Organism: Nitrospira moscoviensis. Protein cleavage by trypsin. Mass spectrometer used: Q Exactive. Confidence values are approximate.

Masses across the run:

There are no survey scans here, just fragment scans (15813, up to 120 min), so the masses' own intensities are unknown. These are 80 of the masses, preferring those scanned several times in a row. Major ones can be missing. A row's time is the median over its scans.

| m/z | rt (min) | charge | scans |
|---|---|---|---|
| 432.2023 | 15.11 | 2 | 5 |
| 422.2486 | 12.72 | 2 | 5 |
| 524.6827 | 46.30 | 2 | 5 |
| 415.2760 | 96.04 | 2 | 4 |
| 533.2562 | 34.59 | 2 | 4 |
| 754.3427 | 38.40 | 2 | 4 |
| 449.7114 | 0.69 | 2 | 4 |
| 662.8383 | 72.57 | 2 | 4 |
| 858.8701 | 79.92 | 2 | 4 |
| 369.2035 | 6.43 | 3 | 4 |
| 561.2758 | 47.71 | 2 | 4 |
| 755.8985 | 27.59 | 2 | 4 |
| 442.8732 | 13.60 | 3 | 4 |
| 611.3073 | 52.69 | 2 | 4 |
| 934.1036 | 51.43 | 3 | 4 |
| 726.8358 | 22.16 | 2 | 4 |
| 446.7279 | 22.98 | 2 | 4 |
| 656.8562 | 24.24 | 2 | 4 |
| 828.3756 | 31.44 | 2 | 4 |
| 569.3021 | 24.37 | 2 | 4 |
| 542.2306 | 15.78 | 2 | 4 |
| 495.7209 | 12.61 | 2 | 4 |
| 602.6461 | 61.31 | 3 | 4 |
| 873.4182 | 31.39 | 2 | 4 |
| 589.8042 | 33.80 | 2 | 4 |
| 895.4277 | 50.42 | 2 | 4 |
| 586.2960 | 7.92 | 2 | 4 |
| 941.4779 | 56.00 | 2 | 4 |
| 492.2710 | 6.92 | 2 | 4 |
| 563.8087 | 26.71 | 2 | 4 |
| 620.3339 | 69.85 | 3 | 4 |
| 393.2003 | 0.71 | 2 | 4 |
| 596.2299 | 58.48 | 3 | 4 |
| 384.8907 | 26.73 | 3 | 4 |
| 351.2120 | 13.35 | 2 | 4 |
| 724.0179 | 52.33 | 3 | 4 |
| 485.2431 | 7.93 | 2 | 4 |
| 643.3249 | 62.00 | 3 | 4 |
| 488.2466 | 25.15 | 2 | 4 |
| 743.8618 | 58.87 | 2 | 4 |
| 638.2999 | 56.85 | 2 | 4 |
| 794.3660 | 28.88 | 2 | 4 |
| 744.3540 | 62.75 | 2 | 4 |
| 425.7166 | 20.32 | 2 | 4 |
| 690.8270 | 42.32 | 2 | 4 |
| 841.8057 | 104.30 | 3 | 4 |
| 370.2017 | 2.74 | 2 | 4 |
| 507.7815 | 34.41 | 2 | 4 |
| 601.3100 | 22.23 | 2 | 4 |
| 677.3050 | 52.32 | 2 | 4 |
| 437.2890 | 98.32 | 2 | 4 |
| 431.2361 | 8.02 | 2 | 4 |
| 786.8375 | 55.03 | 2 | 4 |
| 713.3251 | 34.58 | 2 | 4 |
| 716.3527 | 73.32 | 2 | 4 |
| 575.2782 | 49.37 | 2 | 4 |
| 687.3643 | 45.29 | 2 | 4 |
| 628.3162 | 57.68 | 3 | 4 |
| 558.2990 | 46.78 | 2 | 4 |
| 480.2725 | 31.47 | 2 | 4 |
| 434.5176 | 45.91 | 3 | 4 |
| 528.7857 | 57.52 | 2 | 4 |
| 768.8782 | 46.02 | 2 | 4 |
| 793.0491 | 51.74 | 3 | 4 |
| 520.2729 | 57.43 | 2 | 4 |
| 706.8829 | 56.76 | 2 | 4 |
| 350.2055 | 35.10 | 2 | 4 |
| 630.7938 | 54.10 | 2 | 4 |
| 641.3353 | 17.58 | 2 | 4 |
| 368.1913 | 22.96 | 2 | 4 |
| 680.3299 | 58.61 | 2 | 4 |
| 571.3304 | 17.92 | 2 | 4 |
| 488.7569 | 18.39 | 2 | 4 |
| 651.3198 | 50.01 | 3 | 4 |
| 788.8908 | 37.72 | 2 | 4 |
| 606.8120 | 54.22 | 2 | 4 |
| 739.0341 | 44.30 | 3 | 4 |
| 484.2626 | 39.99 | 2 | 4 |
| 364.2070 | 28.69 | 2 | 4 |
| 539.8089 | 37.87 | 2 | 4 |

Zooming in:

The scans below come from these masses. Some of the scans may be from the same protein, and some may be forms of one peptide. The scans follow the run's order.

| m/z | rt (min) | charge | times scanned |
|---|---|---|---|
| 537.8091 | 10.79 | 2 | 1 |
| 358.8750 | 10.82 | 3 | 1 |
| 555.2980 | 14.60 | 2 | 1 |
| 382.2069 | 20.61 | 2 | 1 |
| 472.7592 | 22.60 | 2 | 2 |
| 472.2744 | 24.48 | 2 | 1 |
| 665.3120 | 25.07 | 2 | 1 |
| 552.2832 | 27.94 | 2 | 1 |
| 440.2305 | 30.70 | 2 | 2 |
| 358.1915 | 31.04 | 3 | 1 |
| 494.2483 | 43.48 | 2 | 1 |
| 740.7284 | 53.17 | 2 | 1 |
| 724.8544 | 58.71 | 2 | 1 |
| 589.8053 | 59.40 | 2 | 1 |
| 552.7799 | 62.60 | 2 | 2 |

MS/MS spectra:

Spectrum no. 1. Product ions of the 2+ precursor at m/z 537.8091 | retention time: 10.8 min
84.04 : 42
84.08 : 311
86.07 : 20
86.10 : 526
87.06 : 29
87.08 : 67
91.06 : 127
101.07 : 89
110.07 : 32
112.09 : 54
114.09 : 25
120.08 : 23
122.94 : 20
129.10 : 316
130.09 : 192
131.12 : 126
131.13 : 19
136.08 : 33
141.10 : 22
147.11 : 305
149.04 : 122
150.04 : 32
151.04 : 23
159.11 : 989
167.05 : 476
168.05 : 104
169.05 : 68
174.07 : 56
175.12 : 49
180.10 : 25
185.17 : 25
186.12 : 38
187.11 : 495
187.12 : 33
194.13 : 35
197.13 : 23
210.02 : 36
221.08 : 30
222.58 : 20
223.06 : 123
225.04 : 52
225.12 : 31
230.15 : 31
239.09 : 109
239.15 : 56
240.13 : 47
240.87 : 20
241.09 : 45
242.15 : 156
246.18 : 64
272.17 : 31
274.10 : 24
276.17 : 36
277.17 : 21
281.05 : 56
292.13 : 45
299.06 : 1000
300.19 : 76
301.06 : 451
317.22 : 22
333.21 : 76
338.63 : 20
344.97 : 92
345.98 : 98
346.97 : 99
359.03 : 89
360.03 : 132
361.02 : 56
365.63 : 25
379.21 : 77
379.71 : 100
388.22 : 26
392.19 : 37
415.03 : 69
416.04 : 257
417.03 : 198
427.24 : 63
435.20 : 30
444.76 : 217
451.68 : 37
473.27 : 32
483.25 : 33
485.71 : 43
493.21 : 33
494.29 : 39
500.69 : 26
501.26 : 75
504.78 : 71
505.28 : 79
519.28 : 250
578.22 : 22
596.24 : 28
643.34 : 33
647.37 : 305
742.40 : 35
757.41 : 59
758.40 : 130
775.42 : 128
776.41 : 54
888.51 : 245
Likeliest peptide: SVLQKGESVK (almost certain)
From: Integration host factor subunit alpha (ihfA, A0A0K2GJN3)
Peaks accounted for:
159.11: a2
86.10: L/I immonium
187.11: b2
129.10: y1-H2O
84.08: K-NH3 immonium
147.11: y1
647.37: y6
519.28: y5
888.51: y8
444.76: y8 2+
130.09: y1-NH3
758.40: y7-NH3
775.42: y7
379.71: y7-NH3 2+
101.07: Q immonium
379.21: y7-H2O 2+
300.19: b3
333.21: y3
501.26: y5-H2O
246.18: y2
84.04: E-H2O immonium
494.29: y9 2+
742.40: b7
388.22: y7 2+
274.10: internal GES

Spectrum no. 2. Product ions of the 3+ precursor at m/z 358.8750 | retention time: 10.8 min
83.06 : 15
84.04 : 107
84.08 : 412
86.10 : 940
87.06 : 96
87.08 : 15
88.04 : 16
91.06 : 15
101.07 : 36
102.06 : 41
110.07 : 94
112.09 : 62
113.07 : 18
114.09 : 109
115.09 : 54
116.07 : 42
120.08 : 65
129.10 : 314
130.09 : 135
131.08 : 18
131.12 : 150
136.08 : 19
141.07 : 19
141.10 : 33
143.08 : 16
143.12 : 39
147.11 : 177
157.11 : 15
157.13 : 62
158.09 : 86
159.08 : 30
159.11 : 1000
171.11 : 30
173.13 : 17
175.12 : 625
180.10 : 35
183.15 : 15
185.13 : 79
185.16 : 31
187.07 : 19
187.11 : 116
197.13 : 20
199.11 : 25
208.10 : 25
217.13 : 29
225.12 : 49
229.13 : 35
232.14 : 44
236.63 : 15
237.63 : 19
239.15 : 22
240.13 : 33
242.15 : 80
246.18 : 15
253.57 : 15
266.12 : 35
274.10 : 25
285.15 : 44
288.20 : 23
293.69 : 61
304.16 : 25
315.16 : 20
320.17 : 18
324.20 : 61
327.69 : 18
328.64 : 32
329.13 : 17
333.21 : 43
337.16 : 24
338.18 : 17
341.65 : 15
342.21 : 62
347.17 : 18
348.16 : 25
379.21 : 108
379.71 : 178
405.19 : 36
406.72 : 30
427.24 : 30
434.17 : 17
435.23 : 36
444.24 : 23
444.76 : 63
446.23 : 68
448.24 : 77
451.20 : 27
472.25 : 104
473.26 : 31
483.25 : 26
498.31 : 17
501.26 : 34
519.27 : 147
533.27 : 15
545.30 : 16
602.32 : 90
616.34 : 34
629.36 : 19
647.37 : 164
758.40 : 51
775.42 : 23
The same neutral mass as scan 1, at another charge and at about the same time. Recurring here: scan 1's b2, y1, y2, y3, y5, y6, y7 and y8 2+.
Likeliest peptide: SVLQKGESVK (almost certain)
From: Integration host factor subunit alpha (ihfA, A0A0K2GJN3)
Peaks accounted for:
159.11: a2
86.10: L/I immonium
84.08: K-NH3 immonium
129.10: y1-H2O
379.71: y7-NH3 2+
147.11: y1
647.37: y6
519.27: y5
130.09: y1-NH3
187.11: b2
379.21: y7-H2O 2+
84.04: E-H2O immonium
242.15: internal LQ
444.76: y8 2+
758.40: y7-NH3
333.21: y3
102.06: E immonium
101.07: Q immonium
501.26: y5-H2O
159.08: internal GE-CO
274.10: internal GES
444.24: y4-H2O
775.42: y7
315.16: internal KGE
187.07: internal GE
629.36: y6-H2O
246.18: y2

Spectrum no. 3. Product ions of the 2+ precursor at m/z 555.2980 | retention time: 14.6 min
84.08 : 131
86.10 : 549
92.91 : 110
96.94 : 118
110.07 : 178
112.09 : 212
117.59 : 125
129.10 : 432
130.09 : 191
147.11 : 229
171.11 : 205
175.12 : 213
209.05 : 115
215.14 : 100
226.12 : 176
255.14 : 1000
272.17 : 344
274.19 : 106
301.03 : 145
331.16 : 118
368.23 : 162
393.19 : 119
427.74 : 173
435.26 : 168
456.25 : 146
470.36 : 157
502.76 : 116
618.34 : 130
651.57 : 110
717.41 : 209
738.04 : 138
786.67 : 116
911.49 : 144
Likeliest peptide: TPGHVGAETLK (highly likely)
From: Uncharacterized protein (NITMOv2_4765, A0A0K2GJV5)
Peaks accounted for:
86.10: L/I immonium
129.10: y1-H2O
147.11: y1
717.41: y7
171.11: a2
130.09: y1-NH3
110.07: H immonium
427.74: y8 2+
456.25: y9 2+
911.49: y9
84.08: K-NH3 immonium
393.19: b4

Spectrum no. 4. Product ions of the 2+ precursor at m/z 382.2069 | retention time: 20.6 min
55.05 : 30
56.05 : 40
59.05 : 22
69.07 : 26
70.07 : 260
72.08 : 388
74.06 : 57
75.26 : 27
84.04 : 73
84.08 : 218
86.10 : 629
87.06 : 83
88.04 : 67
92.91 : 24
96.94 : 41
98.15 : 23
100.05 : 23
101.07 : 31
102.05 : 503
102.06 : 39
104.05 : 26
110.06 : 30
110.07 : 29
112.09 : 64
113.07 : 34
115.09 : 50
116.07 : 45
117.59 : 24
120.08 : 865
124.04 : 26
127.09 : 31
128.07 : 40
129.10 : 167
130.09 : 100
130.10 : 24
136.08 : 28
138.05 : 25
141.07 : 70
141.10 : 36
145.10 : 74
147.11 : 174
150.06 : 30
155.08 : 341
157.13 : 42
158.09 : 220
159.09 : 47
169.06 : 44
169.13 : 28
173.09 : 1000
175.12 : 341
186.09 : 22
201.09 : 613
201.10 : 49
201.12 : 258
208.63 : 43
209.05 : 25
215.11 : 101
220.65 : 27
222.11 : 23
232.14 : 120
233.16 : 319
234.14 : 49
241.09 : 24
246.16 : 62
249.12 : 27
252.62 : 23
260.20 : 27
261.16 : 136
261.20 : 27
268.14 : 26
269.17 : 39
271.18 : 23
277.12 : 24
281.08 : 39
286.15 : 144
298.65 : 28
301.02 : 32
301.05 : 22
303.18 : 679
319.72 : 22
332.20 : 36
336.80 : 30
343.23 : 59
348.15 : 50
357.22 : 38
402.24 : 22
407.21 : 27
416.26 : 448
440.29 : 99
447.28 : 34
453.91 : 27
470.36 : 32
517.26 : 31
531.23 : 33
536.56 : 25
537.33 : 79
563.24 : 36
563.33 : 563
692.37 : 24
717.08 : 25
Likeliest peptide: AEFIAGR (almost certain)
From: 50S ribosomal protein L21 (NITMOv2_1282, A0A0K2G9U1)
Peaks accounted for:
173.09: a2
120.08: F immonium
303.18: y3
86.10: L/I immonium
201.09: b2
563.33: y5
102.05: E immonium
416.26: y4
175.12: y1
233.16: internal FI-CO
158.09: y1-NH3
286.15: y3-NH3
261.16: internal FI
232.14: y2
215.11: y2-NH3
84.04: E-H2O immonium
112.09: R-NH3 immonium
348.15: b3
159.09: y1-NH3 isotope
208.63: y4 2+
332.20: internal FIA
249.12: internal EF-CO
692.37: y6
277.12: internal EF

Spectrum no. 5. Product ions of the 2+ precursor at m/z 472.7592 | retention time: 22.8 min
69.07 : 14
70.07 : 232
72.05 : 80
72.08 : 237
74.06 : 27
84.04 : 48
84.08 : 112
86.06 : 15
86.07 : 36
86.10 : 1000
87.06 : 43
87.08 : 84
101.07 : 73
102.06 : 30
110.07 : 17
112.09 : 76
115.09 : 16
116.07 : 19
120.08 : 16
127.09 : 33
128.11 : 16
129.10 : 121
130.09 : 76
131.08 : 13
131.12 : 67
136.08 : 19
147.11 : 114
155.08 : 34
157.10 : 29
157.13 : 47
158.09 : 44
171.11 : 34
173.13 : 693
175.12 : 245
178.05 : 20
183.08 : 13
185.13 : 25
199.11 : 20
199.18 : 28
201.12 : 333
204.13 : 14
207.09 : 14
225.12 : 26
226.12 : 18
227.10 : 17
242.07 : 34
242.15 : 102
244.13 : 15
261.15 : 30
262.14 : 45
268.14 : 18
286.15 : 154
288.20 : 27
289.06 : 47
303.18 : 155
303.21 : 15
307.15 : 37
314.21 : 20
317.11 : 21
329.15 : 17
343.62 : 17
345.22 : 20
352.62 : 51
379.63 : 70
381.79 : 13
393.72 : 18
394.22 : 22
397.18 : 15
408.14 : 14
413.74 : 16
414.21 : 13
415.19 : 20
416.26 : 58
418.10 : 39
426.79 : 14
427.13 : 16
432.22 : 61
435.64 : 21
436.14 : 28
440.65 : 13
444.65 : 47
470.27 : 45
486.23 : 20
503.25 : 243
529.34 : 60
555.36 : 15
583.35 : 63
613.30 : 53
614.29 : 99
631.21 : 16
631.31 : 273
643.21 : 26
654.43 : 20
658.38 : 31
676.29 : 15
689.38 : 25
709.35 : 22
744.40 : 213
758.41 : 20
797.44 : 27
Likeliest peptide: SLLQAEQR (almost certain)
From: Uncharacterized protein (NITMOv2_4135, A0A0K2GIS9)
Peaks accounted for:
86.10: L/I immonium
173.13: a2
201.12: b2
631.31: y5
175.12: y1
503.25: y4
744.40: y6
303.18: y2
286.15: y2-NH3
242.15: internal LQ
614.29: y5-NH3
112.09: R-NH3 immonium
101.07: Q immonium
432.22: y3
613.30: y5-H2O
84.04: E-H2O immonium
158.09: y1-NH3
307.15: y5-H2O 2+
102.06: E immonium
486.23: y4-NH3
415.19: y3-NH3
314.21: b3
329.15: internal QAE
414.21: y3-H2O

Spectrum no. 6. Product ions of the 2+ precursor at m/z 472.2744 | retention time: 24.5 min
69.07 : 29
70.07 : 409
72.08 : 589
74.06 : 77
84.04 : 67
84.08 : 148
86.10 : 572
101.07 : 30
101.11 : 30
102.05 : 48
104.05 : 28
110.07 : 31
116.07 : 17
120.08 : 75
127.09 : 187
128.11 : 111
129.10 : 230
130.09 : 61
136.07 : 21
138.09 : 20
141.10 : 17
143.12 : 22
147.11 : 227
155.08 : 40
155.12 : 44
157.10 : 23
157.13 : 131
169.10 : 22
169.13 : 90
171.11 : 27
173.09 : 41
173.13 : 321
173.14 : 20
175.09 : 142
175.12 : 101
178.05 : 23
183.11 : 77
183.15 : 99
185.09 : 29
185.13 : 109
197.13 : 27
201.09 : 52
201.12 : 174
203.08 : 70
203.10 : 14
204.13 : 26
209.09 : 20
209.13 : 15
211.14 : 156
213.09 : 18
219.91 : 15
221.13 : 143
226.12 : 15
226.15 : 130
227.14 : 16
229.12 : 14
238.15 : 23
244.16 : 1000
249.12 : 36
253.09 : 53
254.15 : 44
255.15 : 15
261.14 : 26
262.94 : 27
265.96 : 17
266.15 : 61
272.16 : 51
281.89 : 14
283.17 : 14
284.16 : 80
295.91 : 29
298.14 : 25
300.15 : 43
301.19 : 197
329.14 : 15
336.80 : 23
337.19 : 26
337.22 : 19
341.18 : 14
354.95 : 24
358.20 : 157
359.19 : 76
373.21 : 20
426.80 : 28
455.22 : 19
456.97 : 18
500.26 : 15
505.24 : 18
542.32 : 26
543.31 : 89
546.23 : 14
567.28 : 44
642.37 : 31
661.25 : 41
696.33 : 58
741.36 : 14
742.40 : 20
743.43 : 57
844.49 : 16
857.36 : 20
Likeliest peptide: VTTVAIDPK (almost certain)
From: BNR repeat protein (NITMOv2_0429, A0A0K2G7F3)
Peaks accounted for:
244.16: y2
72.08: V immonium
86.10: L/I immonium
70.07: P immonium
173.13: a2
129.10: y1-H2O
147.11: y1
201.12: b2
84.08: K-NH3 immonium
157.13: internal AI-CO
226.15: y2-H2O
185.13: internal AI
543.31: y5
284.16: b3-H2O
183.11: b2-H2O
74.06: T immonium
359.19: y3
130.09: y1-NH3
743.43: y7
272.16: y5 2+
300.15: internal AID
642.37: y6
101.11: K immonium
185.09: internal DP-CO
171.11: internal VA
143.12: internal VA-CO
373.21: internal TTVA
213.09: internal DP
227.14: y2-NH3
844.49: y8
229.12: internal ID
341.18: y3-H2O
203.10: internal TT

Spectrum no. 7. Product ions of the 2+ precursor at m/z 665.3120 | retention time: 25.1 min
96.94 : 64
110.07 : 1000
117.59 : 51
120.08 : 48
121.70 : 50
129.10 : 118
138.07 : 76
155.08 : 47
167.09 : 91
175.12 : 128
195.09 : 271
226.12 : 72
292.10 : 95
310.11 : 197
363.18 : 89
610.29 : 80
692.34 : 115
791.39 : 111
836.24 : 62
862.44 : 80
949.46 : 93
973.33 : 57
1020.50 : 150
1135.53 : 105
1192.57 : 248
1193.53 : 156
Likeliest peptide: HGDASAVTVEMGR (almost certain)
From: Diaminopimelate epimerase (dapF, A0A0K2G7Y1)
Peaks accounted for:
110.07: H immonium
195.09: b2
1192.57: y12
310.11: b3
1020.50: y10
175.12: y1
692.34: y6
791.39: y7
1135.53: y11
292.10: b3-H2O
949.46: y9
167.09: a2
363.18: y3
862.44: y8

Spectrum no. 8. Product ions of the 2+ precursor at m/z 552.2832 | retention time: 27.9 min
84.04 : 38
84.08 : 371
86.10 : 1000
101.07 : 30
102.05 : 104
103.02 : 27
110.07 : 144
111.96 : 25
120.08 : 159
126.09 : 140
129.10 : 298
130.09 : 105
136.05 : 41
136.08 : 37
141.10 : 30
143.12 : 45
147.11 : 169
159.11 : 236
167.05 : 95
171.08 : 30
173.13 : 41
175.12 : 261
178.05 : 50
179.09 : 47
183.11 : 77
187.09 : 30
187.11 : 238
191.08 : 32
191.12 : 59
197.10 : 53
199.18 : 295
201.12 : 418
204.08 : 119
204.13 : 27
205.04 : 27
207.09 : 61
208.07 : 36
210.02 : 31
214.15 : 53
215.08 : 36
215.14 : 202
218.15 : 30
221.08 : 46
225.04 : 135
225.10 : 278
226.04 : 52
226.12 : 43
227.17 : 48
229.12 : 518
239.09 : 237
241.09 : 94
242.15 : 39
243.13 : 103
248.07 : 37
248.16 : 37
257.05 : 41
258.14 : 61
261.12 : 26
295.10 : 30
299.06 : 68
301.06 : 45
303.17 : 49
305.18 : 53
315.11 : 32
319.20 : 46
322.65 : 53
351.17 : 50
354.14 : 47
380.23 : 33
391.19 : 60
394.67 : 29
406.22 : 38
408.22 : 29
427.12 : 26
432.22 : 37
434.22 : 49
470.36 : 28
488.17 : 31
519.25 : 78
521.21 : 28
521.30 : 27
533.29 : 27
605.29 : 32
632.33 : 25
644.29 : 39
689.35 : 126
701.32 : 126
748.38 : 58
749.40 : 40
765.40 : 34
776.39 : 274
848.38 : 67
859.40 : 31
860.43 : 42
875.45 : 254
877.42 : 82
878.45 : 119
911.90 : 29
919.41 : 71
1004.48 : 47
Likeliest peptide: VEVSGLQTDR (highly likely)
From: Uncharacterized protein (NITMOv2_2506, A0A0K2GDK2)
Peaks accounted for:
86.10: L/I immonium
229.12: b2
201.12: a2
776.39: y7
175.12: y1
875.45: y8
689.35: y6
102.05: E immonium
519.25: y4
391.19: y3
84.04: E-H2O immonium
101.07: Q immonium
632.33: y5
Another precursor seems to contribute: SVAFGPDEQR [z=2] - b2 187.11, b3 258.14, y2 303.17, y3 432.22, y5 644.29, y6 701.32

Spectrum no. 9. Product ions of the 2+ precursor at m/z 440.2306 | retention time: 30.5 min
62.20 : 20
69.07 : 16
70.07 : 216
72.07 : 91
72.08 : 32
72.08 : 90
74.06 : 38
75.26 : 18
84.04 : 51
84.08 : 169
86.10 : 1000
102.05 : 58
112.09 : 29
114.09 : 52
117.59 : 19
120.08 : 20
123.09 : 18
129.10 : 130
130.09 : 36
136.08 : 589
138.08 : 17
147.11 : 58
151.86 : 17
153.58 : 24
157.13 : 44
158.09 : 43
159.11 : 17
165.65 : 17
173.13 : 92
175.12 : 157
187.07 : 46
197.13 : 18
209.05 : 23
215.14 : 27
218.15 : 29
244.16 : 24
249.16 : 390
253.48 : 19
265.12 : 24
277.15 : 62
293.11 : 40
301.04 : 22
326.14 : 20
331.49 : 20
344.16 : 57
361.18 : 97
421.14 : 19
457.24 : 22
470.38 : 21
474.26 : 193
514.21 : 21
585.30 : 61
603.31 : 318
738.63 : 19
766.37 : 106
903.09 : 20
Likeliest peptide: LYEIGER (almost certain)
From: NADH-quinone oxidoreductase subunit I (nuoI, A0A0K2G7L4)
Peaks accounted for:
86.10: L/I immonium
136.08: Y immonium
249.16: a2
603.31: y5
474.26: y4
175.12: y1
766.37: y6
361.18: y3
277.15: b2
585.30: y5-H2O
102.05: E immonium
344.16: y3-NH3
84.04: E-H2O immonium
187.07: internal GE
158.09: y1-NH3
293.11: internal YE
112.09: R-NH3 immonium
265.12: internal YE-CO
457.24: y4-NH3

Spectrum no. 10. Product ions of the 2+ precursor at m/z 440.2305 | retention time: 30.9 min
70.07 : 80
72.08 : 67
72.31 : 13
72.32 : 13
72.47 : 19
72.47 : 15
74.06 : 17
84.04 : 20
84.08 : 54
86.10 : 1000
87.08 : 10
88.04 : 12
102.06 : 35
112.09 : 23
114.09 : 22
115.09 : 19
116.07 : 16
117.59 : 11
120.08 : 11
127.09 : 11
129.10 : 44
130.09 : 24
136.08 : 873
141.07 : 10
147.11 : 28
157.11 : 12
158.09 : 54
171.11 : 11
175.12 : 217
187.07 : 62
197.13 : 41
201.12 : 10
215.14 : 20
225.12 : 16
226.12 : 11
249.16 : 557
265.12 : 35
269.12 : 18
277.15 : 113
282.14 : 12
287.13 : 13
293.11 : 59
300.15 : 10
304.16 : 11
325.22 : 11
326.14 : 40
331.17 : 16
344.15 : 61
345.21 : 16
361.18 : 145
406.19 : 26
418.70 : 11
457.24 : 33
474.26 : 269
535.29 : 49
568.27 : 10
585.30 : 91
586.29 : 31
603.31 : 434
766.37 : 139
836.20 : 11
Same precursor as scan 9 and at about the same time. The peaks in common include that scan's b2, y1, y3, y4, y5 and y6.
Likeliest peptide: LYEIGER (almost certain)
From: NADH-quinone oxidoreductase subunit I (nuoI, A0A0K2G7L4)
Peaks accounted for:
86.10: L/I immonium
136.08: Y immonium
249.16: a2
603.31: y5
474.26: y4
175.12: y1
361.18: y3
766.37: y6
277.15: b2
585.30: y5-H2O
187.07: internal GE
344.15: y3-NH3
293.11: internal YE
158.09: y1-NH3
265.12: internal YE-CO
102.06: E immonium
457.24: y4-NH3
406.19: b3
112.09: R-NH3 immonium
84.04: E-H2O immonium
287.13: y2-NH3
157.11: y1-H2O
282.14: internal EIG-H2O
171.11: internal IG
304.16: y2
300.15: internal EIG

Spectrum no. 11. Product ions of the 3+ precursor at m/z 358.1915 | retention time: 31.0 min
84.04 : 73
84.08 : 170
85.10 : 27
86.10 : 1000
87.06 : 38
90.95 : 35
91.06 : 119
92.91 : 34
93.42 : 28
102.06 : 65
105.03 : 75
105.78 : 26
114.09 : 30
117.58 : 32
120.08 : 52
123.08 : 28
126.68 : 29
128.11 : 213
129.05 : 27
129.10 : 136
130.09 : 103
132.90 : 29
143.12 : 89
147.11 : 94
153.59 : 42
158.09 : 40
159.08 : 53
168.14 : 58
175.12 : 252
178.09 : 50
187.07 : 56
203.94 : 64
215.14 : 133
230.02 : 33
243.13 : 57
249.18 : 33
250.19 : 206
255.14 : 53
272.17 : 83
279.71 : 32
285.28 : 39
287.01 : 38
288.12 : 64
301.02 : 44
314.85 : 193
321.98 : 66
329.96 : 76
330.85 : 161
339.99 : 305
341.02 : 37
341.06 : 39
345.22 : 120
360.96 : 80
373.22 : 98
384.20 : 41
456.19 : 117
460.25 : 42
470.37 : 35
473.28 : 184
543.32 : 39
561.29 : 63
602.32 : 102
Likeliest peptide: TGEEIGITPR (almost certain)
From: Integration host factor subunit alpha (ihfA, A0A0K2GJN3)
Peaks accounted for:
86.10: L/I immonium
175.12: y1
373.22: y3
272.17: y2
84.04: E-H2O immonium
102.06: E immonium
288.12: b3
159.08: b2
255.14: y2-NH3
158.09: y1-NH3
543.32: y5

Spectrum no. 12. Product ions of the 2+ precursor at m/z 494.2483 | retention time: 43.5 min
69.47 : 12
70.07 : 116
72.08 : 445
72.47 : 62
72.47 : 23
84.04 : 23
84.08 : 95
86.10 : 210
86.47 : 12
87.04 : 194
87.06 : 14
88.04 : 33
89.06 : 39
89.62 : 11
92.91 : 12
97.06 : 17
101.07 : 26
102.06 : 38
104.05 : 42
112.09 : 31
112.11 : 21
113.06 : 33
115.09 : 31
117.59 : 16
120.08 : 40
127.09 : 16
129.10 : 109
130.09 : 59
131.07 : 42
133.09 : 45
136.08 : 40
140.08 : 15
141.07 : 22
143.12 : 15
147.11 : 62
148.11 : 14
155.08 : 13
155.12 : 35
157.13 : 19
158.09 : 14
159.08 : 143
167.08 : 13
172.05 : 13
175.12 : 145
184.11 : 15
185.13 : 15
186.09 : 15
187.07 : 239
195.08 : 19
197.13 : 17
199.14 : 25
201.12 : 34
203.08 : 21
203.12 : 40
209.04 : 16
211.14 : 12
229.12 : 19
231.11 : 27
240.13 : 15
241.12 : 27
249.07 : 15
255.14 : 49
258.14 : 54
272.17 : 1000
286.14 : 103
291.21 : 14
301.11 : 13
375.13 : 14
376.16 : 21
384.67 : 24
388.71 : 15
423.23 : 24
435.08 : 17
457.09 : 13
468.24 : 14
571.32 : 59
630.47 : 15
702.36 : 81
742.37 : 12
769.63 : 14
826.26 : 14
Likeliest peptide: DAVMALDPR (almost certain)
From: Citrate transporter-like domain-containing protein (NITMOv2_2433, A0A0K2GD10)
Peaks accounted for:
272.17: y2
72.08: V immonium
187.07: b2
86.10: L/I immonium
175.12: y1
159.08: a2
70.07: P immonium
286.14: b3
702.36: y6
571.32: y5
258.14: a3
255.14: y2-NH3
104.05: M immonium
203.12: internal VM-CO
201.12: internal LD-CO
88.04: a1
112.09: R-NH3 immonium
231.11: internal VM
203.08: internal MA
157.13: internal AL-CO
229.12: internal LD
185.13: internal AL
158.09: y1-NH3

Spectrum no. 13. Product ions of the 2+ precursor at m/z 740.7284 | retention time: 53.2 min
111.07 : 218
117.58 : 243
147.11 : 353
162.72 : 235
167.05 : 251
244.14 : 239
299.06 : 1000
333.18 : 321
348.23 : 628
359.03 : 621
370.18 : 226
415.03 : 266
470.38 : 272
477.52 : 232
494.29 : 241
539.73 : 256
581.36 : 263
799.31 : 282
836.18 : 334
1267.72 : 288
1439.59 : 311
Likeliest peptide: unidentified

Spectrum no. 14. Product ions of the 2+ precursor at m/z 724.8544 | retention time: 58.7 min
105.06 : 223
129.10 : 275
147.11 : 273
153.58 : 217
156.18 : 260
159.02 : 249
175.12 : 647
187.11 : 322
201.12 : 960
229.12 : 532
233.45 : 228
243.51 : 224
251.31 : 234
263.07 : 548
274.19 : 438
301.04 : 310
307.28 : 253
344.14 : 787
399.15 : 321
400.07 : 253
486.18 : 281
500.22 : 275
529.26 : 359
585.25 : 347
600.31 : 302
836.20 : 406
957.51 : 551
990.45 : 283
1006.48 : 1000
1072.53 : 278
Likeliest peptide: unassigned

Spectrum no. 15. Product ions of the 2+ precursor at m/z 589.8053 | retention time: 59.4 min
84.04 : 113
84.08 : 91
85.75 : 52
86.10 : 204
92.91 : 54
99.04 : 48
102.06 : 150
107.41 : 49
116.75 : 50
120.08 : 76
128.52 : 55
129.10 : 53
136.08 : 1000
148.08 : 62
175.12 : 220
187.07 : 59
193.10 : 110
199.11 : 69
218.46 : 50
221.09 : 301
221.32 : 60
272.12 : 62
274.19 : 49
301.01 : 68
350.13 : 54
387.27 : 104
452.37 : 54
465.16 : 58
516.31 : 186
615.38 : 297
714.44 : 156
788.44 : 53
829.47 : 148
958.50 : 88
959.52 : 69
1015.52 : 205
Likeliest peptide: YGEDVVELVR (almost certain)
From: Tetratricopeptide repeat protein (NITMOv2_1818, A0A0K2GBB6)
Peaks accounted for:
136.08: Y immonium
221.09: b2
615.38: y5
175.12: y1
1015.52: y9
86.10: L/I immonium
516.31: y4
714.44: y6
102.06: E immonium
829.47: y7
84.04: E-H2O immonium
193.10: a2
387.27: y3
958.50: y8
187.07: internal GE
465.16: b4
350.13: b3
274.19: y2

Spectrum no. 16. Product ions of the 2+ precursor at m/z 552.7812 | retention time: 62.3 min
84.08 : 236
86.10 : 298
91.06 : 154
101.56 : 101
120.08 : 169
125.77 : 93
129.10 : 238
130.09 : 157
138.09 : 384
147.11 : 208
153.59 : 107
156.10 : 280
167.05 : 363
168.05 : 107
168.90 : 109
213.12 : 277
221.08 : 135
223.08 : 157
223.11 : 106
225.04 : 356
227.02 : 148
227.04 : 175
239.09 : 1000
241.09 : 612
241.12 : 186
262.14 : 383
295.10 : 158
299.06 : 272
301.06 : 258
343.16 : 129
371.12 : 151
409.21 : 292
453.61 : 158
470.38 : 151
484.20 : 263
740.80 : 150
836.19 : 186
Likeliest peptide: no reliable match

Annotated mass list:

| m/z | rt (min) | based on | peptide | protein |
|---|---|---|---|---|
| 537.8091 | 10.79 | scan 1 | SVLQKGESVK | ihfA |
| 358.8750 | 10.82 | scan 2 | SVLQKGESVK | ihfA |
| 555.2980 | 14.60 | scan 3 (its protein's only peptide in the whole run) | TPGHVGAETLK | Uncharacterized protein (A0A0K2GJV5) (rests on one peptide) |
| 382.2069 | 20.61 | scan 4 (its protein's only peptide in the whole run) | AEFIAGR | 50S ribosomal protein L21 (A0A0K2G9U1) (rests on one peptide) |
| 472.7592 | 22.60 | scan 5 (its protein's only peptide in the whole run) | SLLQAEQR | Uncharacterized protein (A0A0K2GIS9) (rests on one peptide) |
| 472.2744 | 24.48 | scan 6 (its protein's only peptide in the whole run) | VTTVAIDPK | BNR repeat protein (A0A0K2G7F3) (rests on one peptide) |
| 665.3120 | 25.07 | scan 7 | HGDASAVTVEMGR | dapF |
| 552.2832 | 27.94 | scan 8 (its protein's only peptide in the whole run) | VEVSGLQTDR | Uncharacterized protein (A0A0K2GDK2) (rests on one peptide) |
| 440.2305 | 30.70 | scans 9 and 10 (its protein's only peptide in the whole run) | LYEIGER | nuoI (rests on one peptide) |
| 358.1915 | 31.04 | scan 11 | TGEEIGITPR | ihfA |
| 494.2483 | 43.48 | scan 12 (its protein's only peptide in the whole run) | DAVMALDPR | Citrate transporter-like domain-containing protein (A0A0K2GD10) (rests on one peptide) |
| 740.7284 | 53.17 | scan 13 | no label | - |
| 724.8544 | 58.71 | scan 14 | no label | - |
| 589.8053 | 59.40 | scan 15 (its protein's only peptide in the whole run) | YGEDVVELVR | Tetratricopeptide repeat protein (A0A0K2GBB6) (rests on one peptide) |
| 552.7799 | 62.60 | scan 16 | no label | - |

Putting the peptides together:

- Scans 1, 2 and 11: 2 peptides of Integration host factor subunit alpha (ihfA, A0A0K2GJN3). These scans cover residues 34-43 and 65-74 of its 91 residues.